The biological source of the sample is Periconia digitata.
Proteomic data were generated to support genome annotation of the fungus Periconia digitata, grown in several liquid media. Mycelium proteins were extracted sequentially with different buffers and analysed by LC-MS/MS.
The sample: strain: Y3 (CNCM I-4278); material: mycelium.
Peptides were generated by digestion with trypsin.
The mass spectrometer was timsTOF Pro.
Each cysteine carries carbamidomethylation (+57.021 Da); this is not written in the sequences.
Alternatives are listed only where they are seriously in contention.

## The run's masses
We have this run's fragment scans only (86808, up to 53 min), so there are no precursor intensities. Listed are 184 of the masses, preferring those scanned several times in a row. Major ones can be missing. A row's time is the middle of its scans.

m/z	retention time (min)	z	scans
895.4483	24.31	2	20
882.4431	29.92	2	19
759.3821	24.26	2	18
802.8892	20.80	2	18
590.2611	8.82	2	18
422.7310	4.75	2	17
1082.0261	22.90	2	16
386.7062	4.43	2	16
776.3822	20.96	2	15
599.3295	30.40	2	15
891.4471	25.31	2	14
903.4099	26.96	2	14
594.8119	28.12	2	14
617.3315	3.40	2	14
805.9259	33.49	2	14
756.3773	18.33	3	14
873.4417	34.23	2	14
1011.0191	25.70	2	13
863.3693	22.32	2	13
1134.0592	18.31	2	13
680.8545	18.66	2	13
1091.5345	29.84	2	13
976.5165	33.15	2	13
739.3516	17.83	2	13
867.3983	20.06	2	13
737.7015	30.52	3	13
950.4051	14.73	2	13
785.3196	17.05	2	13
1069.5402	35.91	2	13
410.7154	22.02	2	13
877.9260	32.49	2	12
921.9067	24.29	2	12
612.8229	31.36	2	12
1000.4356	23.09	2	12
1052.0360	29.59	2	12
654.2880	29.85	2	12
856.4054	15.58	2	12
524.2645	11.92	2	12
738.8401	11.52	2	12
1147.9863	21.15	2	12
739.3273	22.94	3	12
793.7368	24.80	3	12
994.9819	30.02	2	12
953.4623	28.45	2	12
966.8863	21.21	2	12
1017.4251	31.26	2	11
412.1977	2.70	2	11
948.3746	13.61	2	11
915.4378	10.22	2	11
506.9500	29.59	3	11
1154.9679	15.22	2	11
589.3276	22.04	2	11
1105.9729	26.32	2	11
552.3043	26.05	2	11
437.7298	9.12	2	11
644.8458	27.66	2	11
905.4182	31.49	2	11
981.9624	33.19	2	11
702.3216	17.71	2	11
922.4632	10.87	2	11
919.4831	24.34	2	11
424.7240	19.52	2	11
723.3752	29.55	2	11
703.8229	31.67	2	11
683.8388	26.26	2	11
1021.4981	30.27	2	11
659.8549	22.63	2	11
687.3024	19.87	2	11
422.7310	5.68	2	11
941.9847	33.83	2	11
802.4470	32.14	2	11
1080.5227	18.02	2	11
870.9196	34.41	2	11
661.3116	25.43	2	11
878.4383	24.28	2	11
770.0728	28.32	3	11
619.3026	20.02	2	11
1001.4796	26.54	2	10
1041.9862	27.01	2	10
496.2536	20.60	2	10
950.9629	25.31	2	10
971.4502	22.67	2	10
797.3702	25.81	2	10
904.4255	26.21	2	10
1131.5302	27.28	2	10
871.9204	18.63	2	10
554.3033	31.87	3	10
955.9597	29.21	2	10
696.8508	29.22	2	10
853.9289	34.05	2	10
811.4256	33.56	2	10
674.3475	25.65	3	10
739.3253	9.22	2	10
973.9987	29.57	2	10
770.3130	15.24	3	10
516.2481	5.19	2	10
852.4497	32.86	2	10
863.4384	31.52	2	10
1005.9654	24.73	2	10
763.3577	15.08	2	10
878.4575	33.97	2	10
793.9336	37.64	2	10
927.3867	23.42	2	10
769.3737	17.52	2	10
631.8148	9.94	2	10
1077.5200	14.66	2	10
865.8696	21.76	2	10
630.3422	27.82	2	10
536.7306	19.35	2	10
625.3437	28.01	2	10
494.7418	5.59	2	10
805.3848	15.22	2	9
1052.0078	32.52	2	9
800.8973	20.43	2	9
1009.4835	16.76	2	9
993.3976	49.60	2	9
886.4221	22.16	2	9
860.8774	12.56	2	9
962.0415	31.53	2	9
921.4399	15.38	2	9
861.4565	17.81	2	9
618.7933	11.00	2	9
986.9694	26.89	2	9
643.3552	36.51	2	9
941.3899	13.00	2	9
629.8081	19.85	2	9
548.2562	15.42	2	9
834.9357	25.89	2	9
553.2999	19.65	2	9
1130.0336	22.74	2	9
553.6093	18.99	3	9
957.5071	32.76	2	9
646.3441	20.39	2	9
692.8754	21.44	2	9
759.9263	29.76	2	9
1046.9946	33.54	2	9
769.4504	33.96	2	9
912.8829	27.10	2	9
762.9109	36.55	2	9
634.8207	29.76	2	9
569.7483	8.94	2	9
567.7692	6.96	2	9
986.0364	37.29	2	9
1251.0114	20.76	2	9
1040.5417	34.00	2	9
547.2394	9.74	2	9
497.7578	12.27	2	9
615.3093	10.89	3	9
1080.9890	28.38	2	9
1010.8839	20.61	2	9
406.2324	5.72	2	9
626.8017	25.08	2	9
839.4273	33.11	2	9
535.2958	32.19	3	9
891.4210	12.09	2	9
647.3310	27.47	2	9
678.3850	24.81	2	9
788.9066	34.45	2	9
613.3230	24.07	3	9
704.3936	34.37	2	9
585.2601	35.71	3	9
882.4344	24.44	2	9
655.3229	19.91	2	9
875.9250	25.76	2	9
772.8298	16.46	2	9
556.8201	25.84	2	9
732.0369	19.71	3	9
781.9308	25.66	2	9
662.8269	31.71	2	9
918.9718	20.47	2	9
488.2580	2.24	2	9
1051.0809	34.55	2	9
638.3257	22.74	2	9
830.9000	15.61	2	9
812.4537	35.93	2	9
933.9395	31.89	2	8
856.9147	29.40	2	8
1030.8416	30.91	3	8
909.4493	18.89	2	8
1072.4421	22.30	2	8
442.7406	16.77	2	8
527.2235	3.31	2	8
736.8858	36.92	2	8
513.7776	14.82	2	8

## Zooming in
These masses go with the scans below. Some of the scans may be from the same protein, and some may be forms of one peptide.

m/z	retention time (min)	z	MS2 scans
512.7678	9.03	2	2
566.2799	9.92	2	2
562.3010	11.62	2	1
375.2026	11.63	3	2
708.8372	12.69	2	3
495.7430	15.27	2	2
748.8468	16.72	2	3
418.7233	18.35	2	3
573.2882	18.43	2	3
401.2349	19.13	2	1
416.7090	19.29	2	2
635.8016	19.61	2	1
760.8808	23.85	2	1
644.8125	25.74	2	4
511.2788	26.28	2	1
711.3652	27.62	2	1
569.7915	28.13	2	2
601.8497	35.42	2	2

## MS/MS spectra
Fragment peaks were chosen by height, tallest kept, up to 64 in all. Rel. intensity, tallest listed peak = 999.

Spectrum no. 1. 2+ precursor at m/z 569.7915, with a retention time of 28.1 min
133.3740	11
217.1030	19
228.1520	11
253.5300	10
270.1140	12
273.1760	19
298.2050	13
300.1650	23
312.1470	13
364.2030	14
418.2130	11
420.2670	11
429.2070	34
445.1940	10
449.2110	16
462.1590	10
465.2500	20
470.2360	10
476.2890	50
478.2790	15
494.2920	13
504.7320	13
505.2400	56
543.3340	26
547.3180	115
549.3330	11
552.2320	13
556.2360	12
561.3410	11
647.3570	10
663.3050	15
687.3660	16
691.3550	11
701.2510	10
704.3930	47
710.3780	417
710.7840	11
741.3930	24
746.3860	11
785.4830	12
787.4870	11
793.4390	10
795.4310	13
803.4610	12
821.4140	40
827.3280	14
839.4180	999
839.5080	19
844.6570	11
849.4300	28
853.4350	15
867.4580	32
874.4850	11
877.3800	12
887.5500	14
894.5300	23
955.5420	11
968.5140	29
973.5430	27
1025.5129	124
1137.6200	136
Interpreted peaks: 476.2890 = y4 | 547.3180 = y5 +A | 710.3780 = y6 +Y | 839.4180 = y7 +E | 1025.5129 = y8 +W | 300.1650 = b2 +LW | 429.2070 = b3 +E | 663.3050 = b5 +YA | 821.4140 = y7-H2O | 504.7320 = y8-NH3^2
First choice: LWEYAITSR
Estimated probability: 0.99
Protein: Actin (PDIGIT_LOCUS11971, A0A9W4UMS0)

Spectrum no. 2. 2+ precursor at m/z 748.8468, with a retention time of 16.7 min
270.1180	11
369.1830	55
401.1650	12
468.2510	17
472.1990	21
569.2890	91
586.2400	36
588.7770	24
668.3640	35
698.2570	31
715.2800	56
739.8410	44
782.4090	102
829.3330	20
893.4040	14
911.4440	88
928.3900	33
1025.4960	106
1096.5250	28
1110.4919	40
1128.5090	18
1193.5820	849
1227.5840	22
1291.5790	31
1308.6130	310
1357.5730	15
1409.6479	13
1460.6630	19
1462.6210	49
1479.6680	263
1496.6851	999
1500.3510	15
Interpreted peaks: none made
First choice: no peptide assigned

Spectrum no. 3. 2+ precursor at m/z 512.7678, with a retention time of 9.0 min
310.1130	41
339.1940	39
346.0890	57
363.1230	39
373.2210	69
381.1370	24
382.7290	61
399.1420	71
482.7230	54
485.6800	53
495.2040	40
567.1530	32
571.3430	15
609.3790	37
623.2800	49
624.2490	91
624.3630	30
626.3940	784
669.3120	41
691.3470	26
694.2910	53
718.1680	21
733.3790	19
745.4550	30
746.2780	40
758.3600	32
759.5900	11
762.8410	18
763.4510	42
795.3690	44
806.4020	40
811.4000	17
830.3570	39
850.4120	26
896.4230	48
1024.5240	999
Interpreted peaks: 626.3940 = y6 | 763.4510 = y7 +H | 399.1420 = b3 +CTH | 624.2490 = b6 +PAG | 850.4120 = b8 +LI | 1024.5240 = parent
First choice: CTHPAGLIR
Estimated probability: 0.95
Protein: Ribosomal protein S14 (PDIGIT_LOCUS14378, A0A9W4USC1)

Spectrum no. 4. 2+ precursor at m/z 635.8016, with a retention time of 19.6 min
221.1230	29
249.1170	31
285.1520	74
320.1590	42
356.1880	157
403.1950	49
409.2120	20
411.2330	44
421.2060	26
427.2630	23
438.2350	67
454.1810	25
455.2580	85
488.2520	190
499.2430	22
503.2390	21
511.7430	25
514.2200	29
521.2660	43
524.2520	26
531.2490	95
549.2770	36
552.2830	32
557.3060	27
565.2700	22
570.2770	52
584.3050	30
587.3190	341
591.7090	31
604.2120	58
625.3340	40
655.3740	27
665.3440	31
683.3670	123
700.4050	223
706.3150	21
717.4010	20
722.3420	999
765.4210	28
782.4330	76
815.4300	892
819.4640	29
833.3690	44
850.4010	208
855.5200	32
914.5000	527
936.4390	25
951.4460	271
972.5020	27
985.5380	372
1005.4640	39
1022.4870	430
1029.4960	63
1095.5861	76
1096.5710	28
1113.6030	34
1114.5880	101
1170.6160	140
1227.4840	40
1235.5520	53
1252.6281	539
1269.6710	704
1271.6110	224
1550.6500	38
Interpreted peaks: 409.2120 = y3 +SFR | 722.3420 = y6 +PTD | 850.4010 = y7 +Q | 951.4460 = y8 +T | 1022.4870 = y9 +A | 511.7430 = y9^2 | 320.1590 = b3 +TFA | 421.2060 = b4 +T | 833.3690 = y7-NH3 | 1005.4640 = y9-NH3 | 503.2390 = y9-NH3^2 | 403.1950 = b4-H2O | 531.2490 = b5-H2O | 221.1230 = a2
First choice: TFATQPTDSFR
Estimated probability: 0.99
Protein: Actin (PDIGIT_LOCUS11971, A0A9W4UMS0)

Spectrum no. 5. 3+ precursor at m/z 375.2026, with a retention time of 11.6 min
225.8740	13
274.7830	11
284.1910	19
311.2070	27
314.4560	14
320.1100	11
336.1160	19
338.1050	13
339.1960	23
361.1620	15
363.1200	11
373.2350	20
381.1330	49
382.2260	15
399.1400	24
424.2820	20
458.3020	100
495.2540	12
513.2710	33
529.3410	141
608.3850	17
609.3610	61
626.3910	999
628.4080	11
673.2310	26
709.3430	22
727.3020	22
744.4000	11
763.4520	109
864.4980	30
Interpreted peaks: 458.3020 = y4 | 529.3410 = y5 +A | 626.3910 = y6 +P | 763.4520 = y7 +H | 382.2260 = y7^2 | 864.4980 = y8 +T | 609.3610 = y6-NH3 | 381.1330 = internal CTH-H2O | 399.1400 = internal CTH
First choice: VCTHPAGLIR
Estimated probability: 0.99
Protein: Ribosomal protein S14 (PDIGIT_LOCUS14378, A0A9W4USC1)

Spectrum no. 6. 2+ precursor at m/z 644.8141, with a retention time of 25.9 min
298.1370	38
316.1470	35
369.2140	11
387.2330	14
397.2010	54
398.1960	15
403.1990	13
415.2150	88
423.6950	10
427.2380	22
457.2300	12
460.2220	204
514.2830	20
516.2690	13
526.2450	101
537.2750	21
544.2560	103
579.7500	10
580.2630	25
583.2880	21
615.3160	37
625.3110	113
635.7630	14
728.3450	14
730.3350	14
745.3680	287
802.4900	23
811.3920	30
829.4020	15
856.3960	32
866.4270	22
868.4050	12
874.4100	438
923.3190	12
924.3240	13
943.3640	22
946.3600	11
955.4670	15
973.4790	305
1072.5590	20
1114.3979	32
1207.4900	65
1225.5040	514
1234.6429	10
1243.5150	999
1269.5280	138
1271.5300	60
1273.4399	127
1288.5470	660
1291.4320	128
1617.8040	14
Interpreted peaks: 403.1990 = y4 | 460.2220 = y5 +G | 745.3680 = y7 +VW | 874.4100 = y8 +E | 973.4790 = y9 +V | 316.1470 = b3 +ESV | 415.2150 = b4 +V | 544.2560 = b5 +E | 829.4020 = b7 +VW | 728.3450 = y7-NH3 | 856.3960 = y8-H2O | 955.4670 = y9-H2O | 298.1370 = b3-H2O | 397.2010 = b4-H2O | 526.2450 = b5-H2O | 625.3110 = b6-H2O | 811.3920 = b7-H2O | 868.4050 = b8-H2O
First choice: ESVVEVWGGNGR
Estimated probability: 0.99
Protein: Actin (PDIGIT_LOCUS11971, A0A9W4UMS0)

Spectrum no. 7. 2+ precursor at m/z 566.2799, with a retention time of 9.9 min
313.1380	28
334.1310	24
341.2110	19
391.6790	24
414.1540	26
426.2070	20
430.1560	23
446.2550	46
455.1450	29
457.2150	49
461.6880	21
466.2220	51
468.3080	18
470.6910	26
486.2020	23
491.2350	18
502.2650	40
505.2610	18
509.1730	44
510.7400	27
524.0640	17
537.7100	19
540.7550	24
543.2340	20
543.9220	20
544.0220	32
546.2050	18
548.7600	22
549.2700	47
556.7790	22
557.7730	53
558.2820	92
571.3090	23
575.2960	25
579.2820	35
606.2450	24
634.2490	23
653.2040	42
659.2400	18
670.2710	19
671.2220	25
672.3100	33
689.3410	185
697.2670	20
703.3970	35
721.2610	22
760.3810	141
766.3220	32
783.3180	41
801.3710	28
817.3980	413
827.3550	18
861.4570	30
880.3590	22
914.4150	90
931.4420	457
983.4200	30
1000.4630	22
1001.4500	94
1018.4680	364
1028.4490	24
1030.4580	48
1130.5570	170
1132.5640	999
Interpreted peaks: 446.2550 = y4 | 575.2960 = y5 +E | 689.3410 = y6 +N | 760.3810 = y7 +A | 817.3980 = y8 +G | 931.4420 = y9 +N | 466.2220 = y9^2 | 1018.4680 = y10 +S | 914.4150 = b9 | 558.2820 = y5-NH3 | 672.3100 = y6-NH3 | 457.2150 = y9-H2O^2 | 1000.4630 = y10-H2O | 1001.4500 = y10-NH3 | 783.3180 = b8-H2O | 557.7730 = parent-NH3^2 | 430.1560 = internal ANED
First choice: LSNGANEDIAK
Estimated probability: 0.99
Protein: Actin (PDIGIT_LOCUS11971, A0A9W4UMS0)

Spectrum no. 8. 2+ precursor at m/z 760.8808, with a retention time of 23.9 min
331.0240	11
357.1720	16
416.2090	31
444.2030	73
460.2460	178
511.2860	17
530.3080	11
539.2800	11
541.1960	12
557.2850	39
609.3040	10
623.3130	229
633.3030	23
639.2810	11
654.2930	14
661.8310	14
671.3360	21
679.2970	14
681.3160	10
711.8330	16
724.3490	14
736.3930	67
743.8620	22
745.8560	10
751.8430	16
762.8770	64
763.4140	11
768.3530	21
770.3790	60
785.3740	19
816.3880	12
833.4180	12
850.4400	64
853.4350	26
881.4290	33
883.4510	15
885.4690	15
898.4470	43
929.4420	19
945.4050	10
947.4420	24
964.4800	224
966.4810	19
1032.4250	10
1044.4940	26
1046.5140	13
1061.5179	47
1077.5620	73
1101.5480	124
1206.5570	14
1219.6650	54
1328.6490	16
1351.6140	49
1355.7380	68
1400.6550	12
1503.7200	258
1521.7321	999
Interpreted peaks: 460.2460 = y4 | 623.3130 = y5 +Y | 736.3930 = y6 +I | 850.4400 = y7 +N | 964.4800 = y8 +N | 1077.5620 = y9 +I | 539.2800 = y9^2 | 444.2030 = b4 | 557.2850 = b5 +I | 671.3360 = b6 +N | 785.3740 = b7 +N | 898.4470 = b8 +I | 1061.5179 = b9 +Y | 833.4180 = y7-NH3 | 947.4420 = y8-NH3 | 654.2930 = b6-NH3 | 768.3530 = b7-NH3 | 881.4290 = b8-NH3 | 1044.4940 = b9-NH3 | 1328.6490 = b12-H2O | 416.2090 = a4 | 357.1720 = internal NEI
First choice: LSNEINNIYPSTR
Estimated probability: 0.99
Protein: Actin (PDIGIT_LOCUS11971, A0A9W4UMS0)

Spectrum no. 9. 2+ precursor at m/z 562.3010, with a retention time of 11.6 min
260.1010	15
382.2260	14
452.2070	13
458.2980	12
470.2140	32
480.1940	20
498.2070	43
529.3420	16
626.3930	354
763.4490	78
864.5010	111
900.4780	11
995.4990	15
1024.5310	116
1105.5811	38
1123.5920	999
The same neutral mass as scan 5, at another charge and at about the same time. Shared peaks include scan 5's y4, y5, y6, y7, y7^2 and y8.
Interpreted peaks: 458.2980 = y4 | 529.3420 = y5 +A | 626.3930 = y6 +P | 763.4490 = y7 +H | 382.2260 = y7^2 | 864.5010 = y8 +T | 1024.5310 = y9 +C | 260.1010 = b2 +VC | 498.2070 = b4 +TH | 480.1940 = b4-H2O | 470.2140 = a4 | 1123.5920 = parent
First choice: VCTHPAGLIR
Estimated probability: 0.99
Protein: Ribosomal protein S14 (PDIGIT_LOCUS14378, A0A9W4USC1)

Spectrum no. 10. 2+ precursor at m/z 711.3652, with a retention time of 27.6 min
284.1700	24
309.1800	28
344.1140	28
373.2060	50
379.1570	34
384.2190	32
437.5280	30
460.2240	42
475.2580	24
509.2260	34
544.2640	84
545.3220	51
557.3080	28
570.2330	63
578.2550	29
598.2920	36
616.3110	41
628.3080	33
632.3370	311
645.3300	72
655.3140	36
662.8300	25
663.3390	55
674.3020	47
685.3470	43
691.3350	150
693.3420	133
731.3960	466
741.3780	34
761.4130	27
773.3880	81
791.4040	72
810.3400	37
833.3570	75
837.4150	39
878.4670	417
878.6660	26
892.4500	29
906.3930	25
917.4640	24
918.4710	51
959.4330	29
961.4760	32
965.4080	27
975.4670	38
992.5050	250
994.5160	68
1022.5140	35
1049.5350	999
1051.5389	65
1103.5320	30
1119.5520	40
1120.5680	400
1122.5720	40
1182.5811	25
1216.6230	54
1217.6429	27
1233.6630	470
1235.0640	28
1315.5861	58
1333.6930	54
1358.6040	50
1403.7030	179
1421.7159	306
Interpreted peaks: 632.3370 = y5 | 731.3960 = y6 +V | 878.4670 = y7 +F | 992.5050 = y8 +N | 1049.5350 = y9 +G | 1120.5680 = y10 +A | 1233.6630 = y11 +L | 373.2060 = b4 | 544.2640 = b6 +GN | 691.3350 = b7 +F | 975.4670 = y8-NH3 | 1103.5320 = y10-NH3 | 1216.6230 = y11-NH3 | 674.3020 = b7-NH3 | 773.3880 = b8-NH3 | 663.3390 = a7
First choice: STLAGNFVSEQIR
Estimated probability: 0.99
Protein: Actin (PDIGIT_LOCUS11971, A0A9W4UMS0)

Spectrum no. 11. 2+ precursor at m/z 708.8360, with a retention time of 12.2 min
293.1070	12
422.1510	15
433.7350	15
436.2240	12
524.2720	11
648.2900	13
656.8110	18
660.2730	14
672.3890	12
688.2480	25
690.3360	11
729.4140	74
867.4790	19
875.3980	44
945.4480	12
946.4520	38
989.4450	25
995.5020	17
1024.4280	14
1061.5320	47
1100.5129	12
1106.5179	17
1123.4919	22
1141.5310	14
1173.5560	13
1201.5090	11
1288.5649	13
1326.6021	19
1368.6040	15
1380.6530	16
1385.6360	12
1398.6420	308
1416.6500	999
Interpreted peaks: 672.3890 = y6 | 729.4140 = y7 +G | 433.7350 = y8^2 +H | 995.5020 = y9 +E | 293.1070 = b2 +EY | 422.1510 = b3 +E | 688.2480 = b5 +EH | 1024.4280 = b9-H2O | 1123.4919 = b10-H2O | 1416.6500 = parent
First choice: EYEEHGPSIVEK
Estimated probability: 0.90
Protein: Actin (PDIGIT_LOCUS11971, A0A9W4UMS0)

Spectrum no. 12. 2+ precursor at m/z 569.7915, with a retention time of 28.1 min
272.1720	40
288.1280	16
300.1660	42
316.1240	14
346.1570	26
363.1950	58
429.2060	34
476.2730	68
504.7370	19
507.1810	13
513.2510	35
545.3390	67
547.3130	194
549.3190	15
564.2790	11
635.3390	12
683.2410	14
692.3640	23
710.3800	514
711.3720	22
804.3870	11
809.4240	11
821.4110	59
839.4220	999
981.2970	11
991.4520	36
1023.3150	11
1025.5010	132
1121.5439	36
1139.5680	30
The same precursor as scan 1 and at about the same time. Recurring here: that scan's b2, b3, y5, y6, y7 and y8.
Interpreted peaks: 363.1950 = y3 +TSR | 476.2730 = y4 +I | 547.3130 = y5 +A | 710.3800 = y6 +Y | 839.4220 = y7 +E | 1025.5010 = y8 +W | 513.2510 = y8^2 | 300.1660 = b2 +LW | 429.2060 = b3 +E | 692.3640 = y6-H2O | 821.4110 = y7-H2O | 504.7370 = y8-NH3^2 | 272.1720 = a2 | 316.1240 = internal WE
First choice: LWEYAITSR
Estimated probability: 0.99
Protein: Actin (PDIGIT_LOCUS11971, A0A9W4UMS0)

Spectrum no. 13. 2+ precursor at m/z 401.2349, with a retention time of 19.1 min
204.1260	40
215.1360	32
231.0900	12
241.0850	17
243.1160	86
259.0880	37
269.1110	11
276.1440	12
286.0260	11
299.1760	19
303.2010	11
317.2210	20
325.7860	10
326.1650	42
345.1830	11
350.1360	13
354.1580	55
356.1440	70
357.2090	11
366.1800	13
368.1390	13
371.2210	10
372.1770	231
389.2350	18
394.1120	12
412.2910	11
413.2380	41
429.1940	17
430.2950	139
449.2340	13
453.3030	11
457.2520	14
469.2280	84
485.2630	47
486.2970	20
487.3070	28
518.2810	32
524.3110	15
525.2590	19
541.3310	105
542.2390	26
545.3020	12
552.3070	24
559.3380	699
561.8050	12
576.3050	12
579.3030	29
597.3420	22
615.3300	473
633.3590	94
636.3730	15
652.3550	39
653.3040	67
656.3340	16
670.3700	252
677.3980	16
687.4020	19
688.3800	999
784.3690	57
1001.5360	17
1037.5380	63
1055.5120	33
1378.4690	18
Interpreted peaks: 317.2210 = y3 +GIK | 430.2950 = y4 +I | 559.3380 = y5 +E | 688.3800 = y6 +E | 372.1770 = b3 +LEE | 485.2630 = b4 +I | 412.2910 = y4-H2O | 541.3310 = y5-H2O | 670.3700 = y6-H2O | 215.1360 = a2 | 413.2380 = internal EIGI | 429.1940 = internal EEIG
First choice: LEEIGIK
Estimated probability: 0.35
Runners-up: LEELGLK (prob. 0.35); other (prob. 0.30)
Protein: Uncharacterized protein (PDIGIT_LOCUS765, A0A9W4XDH8), if the peptide is right

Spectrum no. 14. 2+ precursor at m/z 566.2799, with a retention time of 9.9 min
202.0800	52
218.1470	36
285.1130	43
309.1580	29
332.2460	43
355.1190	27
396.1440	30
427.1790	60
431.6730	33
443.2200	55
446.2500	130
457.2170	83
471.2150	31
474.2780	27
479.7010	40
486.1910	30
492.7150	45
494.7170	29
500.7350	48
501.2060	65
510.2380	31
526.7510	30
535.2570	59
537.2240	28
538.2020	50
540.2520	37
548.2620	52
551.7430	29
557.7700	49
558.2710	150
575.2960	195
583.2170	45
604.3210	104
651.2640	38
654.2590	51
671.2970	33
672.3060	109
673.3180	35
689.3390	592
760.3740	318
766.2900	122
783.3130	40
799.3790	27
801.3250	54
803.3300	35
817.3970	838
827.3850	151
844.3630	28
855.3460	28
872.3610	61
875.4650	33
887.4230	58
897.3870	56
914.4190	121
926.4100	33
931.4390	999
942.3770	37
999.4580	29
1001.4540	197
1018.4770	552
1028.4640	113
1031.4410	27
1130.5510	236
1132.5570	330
Same precursor as scan 7 and at about the same time. Recurring here: that scan's b9, y4, y5, y6, y7, y8, y9 and y10.
Interpreted peaks: 218.1470 = y2 +AK | 446.2500 = y4 +DI | 575.2960 = y5 +E | 689.3390 = y6 +N | 760.3740 = y7 +A | 817.3970 = y8 +G | 931.4390 = y9 +N | 1018.4770 = y10 +S | 443.2200 = b5 | 801.3250 = b8 +NED | 914.4190 = b9 +I | 558.2710 = y5-NH3 | 672.3060 = y6-NH3 | 799.3790 = y8-H2O | 457.2170 = y9-H2O^2 | 1001.4540 = y10-NH3 | 500.7350 = y10-H2O^2 | 783.3130 = b8-H2O | 897.3870 = b9-NH3 | 557.7700 = parent-NH3^2 | 202.0800 = internal SN
First choice: LSNGANEDIAK
Estimated probability: 0.99
Protein: Actin (PDIGIT_LOCUS11971, A0A9W4UMS0)

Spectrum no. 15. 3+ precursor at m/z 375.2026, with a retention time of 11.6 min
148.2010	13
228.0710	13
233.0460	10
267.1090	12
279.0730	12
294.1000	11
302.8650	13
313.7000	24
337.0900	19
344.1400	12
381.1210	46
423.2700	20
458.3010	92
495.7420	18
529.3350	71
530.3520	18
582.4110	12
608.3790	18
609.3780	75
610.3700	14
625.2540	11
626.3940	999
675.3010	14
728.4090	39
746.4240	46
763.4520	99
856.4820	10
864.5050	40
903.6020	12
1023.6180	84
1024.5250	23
Same precursor as scan 5 and at about the same time. The peaks in common include scan 5's y4, y5, y6, y7 and y8.
Interpreted peaks: 458.3010 = y4 | 529.3350 = y5 +A | 626.3940 = y6 +P | 313.7000 = y6^2 | 763.4520 = y7 +H | 864.5050 = y8 +T | 1024.5250 = y9 +C | 746.4240 = y7-NH3
First choice: VCTHPAGLIR
Estimated probability: 0.99
Protein: Ribosomal protein S14 (PDIGIT_LOCUS14378, A0A9W4USC1)

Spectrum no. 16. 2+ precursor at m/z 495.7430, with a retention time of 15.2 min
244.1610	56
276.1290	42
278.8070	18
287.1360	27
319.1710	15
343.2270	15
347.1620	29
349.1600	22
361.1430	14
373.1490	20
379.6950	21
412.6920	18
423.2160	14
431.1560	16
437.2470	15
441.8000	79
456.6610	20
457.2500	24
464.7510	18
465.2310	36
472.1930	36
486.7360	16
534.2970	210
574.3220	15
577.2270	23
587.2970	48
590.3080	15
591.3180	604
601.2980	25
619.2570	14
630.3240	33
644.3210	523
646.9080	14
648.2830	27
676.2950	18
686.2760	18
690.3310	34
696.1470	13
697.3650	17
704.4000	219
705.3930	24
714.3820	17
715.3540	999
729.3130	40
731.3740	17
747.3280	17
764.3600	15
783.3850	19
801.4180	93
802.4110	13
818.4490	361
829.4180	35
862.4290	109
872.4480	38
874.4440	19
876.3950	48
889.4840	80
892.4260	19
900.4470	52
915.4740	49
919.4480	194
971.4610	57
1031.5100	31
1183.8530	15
Interpreted peaks: 244.1610 = y2 +PK | 343.2270 = y3 +V | 587.2970 = y5 +ED | 644.3210 = y6 +G | 715.3540 = y7 +A | 862.4290 = y8 +F | 919.4480 = y9 +G | 276.1290 = b3 +AGF | 347.1620 = b4 +A | 747.3280 = b8 | 697.3650 = y7-H2O | 729.3130 = b8-H2O | 319.1710 = a4 | 486.7360 = parent-H2O^2
First choice: AGFAGEDVPK
Estimated probability: 0.99
Protein: Actin (PDIGIT_LOCUS11971, A0A9W4UMS0)

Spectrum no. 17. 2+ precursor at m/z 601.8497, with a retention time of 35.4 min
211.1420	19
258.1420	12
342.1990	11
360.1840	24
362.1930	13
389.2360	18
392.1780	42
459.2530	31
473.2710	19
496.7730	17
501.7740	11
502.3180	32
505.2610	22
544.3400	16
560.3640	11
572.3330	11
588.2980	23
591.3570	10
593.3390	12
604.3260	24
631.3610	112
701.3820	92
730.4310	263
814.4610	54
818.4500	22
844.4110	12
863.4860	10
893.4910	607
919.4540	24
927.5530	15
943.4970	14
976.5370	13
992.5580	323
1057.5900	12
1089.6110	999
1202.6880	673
Interpreted peaks: 389.2360 = y3 +LEK | 502.3180 = y4 +L | 1089.6110 = y10 | 701.3820 = b7 | 814.4610 = b8 +L | 927.5530 = b9 +L | 258.1420 = y2-H2O | 593.3390 = parent-NH3^2 | 1202.6880 = parent
First choice: LSSVVTNLLEK
Estimated probability: 0.25
Runners-up: other (prob. 0.75)
Protein: Uncharacterized protein (PDIGIT_LOCUS7235, A0A9W4UFZ1), if the peptide is right

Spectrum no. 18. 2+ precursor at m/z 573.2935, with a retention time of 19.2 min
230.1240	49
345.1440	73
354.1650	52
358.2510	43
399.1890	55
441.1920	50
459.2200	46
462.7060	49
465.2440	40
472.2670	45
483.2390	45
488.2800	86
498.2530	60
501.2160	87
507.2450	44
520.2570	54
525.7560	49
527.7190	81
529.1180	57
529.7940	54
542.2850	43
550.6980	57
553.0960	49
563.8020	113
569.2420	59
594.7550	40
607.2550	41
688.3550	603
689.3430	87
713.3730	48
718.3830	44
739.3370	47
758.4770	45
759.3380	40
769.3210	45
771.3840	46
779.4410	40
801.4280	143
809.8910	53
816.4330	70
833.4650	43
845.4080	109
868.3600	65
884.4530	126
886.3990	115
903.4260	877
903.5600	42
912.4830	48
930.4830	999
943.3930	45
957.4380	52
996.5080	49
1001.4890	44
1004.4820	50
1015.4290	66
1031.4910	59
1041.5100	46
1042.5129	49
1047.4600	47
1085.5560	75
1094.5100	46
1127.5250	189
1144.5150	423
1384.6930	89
Interpreted peaks: 488.2800 = y4 | 688.3550 = y6 +EA | 930.4830 = y8 +EL | 771.3840 = b7 | 542.2850 = y5-NH3 | 1041.5100 = y9-NH3 | 441.1920 = b4-NH3 | 1042.5129 = y9-NH3+i
First choice: SQELEALEAR
Estimated probability: 0.95
Protein: Uncharacterized protein (PDIGIT_LOCUS1419, A0A9W4U1R7)

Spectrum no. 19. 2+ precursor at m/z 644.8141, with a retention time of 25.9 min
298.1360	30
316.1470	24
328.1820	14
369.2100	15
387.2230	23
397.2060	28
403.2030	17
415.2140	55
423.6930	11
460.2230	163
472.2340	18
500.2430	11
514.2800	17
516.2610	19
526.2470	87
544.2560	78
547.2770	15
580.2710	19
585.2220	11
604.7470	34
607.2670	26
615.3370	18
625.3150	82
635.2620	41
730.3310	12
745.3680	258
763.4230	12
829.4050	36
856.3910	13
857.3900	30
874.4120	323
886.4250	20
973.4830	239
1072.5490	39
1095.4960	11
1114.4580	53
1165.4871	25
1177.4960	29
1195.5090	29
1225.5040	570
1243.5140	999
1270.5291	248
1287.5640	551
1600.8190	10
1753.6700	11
The same precursor as scan 6 and at about the same time. Recurring here: scan 6's b4, b5, b7, y4, y5, y7, y8 and y9.
Interpreted peaks: 403.2030 = y4 | 460.2230 = y5 +G | 745.3680 = y7 +VW | 874.4120 = y8 +E | 973.4830 = y9 +V | 1072.5490 = y10 +V | 316.1470 = b3 +ESV | 415.2140 = b4 +V | 544.2560 = b5 +E | 829.4050 = b7 +VW | 886.4250 = b8 +G | 856.3910 = y8-H2O | 857.3900 = y8-NH3 | 298.1360 = b3-H2O | 397.2060 = b4-H2O | 526.2470 = b5-H2O | 625.3150 = b6-H2O | 387.2230 = a4 | 516.2610 = a5 | 328.1820 = internal VVE
First choice: ESVVEVWGGNGR
Estimated probability: 0.99
Protein: Actin (PDIGIT_LOCUS11971, A0A9W4UMS0)

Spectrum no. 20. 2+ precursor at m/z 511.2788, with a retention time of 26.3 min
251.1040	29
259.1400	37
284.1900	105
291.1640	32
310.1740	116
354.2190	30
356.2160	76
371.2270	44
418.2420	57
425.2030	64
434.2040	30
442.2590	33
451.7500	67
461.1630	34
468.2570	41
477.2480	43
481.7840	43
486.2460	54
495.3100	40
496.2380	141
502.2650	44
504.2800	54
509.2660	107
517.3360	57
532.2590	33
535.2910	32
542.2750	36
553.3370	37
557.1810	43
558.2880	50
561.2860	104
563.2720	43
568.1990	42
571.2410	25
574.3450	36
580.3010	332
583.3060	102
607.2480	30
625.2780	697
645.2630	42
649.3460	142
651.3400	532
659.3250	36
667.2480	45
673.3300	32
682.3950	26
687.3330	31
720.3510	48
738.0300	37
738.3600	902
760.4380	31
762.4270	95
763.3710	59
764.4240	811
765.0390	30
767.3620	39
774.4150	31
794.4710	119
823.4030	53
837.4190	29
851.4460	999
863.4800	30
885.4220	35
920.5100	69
Interpreted peaks: 291.1640 = y3 +SGK | 509.2660 = y5 +FA | 580.3010 = y6 +A | 651.3400 = y7 +A | 764.4240 = y8 +L | 863.4800 = y9 +V | 920.5100 = y10 +G | 371.2270 = b4 | 442.2590 = b5 +A | 563.2720 = y6-NH3 | 451.7500 = y10-H2O^2
First choice: TGVLAAFASGK
Estimated probability: 0.99
Protein: Actin (PDIGIT_LOCUS11971, A0A9W4UMS0)

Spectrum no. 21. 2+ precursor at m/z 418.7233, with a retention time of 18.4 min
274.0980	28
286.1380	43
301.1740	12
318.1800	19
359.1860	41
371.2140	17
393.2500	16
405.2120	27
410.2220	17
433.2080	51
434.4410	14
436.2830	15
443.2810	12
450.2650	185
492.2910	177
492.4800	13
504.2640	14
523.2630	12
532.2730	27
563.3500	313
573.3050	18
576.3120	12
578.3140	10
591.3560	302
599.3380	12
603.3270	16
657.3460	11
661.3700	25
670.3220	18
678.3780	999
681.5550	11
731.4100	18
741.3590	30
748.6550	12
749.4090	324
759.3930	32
Interpreted peaks: 393.2500 = y3 +FVK | 450.2650 = y4 +G | 563.3500 = y5 +I | 678.3780 = y6 +D | 749.4090 = y7 +A | 274.0980 = b3 +SAD | 731.4100 = y7-H2O | 410.2220 = parent-NH3^2 | 286.1380 = internal DIG | 318.1800 = internal IGF
First choice: SADIGFVK
Estimated probability: 0.99
Protein: Ribosomal protein S14 (PDIGIT_LOCUS14378, A0A9W4USC1)

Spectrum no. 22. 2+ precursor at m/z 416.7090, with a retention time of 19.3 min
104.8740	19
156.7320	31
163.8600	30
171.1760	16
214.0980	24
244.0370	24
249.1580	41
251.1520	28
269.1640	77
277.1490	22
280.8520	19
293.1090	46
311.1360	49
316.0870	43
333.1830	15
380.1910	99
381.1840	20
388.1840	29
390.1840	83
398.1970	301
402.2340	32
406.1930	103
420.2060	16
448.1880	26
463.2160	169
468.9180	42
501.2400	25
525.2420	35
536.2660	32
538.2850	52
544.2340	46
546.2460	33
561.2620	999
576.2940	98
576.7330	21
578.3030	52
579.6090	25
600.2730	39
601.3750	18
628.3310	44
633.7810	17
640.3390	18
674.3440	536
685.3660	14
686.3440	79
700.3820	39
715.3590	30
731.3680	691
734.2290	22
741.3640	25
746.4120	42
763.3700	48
Interpreted peaks: none made
First choice: no peptide assigned

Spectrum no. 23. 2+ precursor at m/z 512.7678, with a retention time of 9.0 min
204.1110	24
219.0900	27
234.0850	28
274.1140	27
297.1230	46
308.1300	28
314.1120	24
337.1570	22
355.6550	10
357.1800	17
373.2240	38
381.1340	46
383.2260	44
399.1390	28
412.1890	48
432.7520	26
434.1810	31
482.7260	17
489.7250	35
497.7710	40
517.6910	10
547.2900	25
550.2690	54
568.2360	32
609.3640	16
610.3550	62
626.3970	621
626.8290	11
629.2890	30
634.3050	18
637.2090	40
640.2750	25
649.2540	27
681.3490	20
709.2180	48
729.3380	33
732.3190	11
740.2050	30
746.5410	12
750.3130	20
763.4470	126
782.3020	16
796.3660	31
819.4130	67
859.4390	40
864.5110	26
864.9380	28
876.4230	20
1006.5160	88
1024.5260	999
Interpreted peaks: 626.3970 = y6 | 763.4470 = y7 +H | 864.5110 = y8 +T | 432.7520 = y8^2 | 399.1390 = b3 +CTH | 609.3640 = y6-NH3 | 381.1340 = b3-H2O | 234.0850 = a2 | 1024.5260 = parent
First choice: CTHPAGLIR
Estimated probability: 0.35
Runners-up: other (prob. 0.65)
Protein: Ribosomal protein S14 (PDIGIT_LOCUS14378, A0A9W4USC1), if the peptide is right

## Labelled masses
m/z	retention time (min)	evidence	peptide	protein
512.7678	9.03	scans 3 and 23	CTHPAGLIR	Ribosomal protein S14 (A0A9W4USC1)
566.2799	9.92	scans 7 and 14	LSNGANEDIAK	Actin (A0A9W4UMS0)
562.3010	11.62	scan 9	VCTHPAGLIR	Ribosomal protein S14 (A0A9W4USC1)
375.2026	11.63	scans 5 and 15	VCTHPAGLIR	Ribosomal protein S14 (A0A9W4USC1)
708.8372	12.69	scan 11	EYEEHGPSIVEK	Actin (A0A9W4UMS0)
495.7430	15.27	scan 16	AGFAGEDVPK	Actin (A0A9W4UMS0)
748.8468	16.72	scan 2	not assigned	-
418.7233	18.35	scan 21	SADIGFVK	Ribosomal protein S14 (A0A9W4USC1)
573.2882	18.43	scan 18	SQELEALEAR	Uncharacterized protein (A0A9W4U1R7)
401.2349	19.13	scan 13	LEEIGIK (only a guess)	Uncharacterized protein (A0A9W4XDH8), if the peptide is right
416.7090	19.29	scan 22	not assigned	-
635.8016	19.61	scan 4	TFATQPTDSFR	Actin (A0A9W4UMS0)
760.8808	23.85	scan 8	LSNEINNIYPSTR	Actin (A0A9W4UMS0)
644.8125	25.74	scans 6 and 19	ESVVEVWGGNGR	Actin (A0A9W4UMS0)
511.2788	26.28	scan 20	TGVLAAFASGK	Actin (A0A9W4UMS0)
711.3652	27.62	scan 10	STLAGNFVSEQIR	Actin (A0A9W4UMS0)
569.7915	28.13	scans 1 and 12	LWEYAITSR	Actin (A0A9W4UMS0)
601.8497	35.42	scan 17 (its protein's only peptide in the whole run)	LSSVVTNLLEK (only a guess)	Uncharacterized protein (A0A9W4UFZ1), if the peptide is right (rests on one peptide)

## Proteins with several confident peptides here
- Scans 1, 4, 6, 7, 8, 10, 11, 12, 14, 16, 19 and 20: 9 peptides of Actin (PDIGIT_LOCUS11971, A0A9W4UMS0). These scans cover residues 34-43, 96-104, 182-192, 223-235, 271-281, 294-316, 404-416 and 454-465 of its 468 residues.
- Scans 3, 5, 9, 15 and 21: 3 peptides of Ribosomal protein S14 (PDIGIT_LOCUS14378, A0A9W4USC1). These scans cover residues 86-95 and 110-117 of its 119 residues. Scan 23 may belong here too.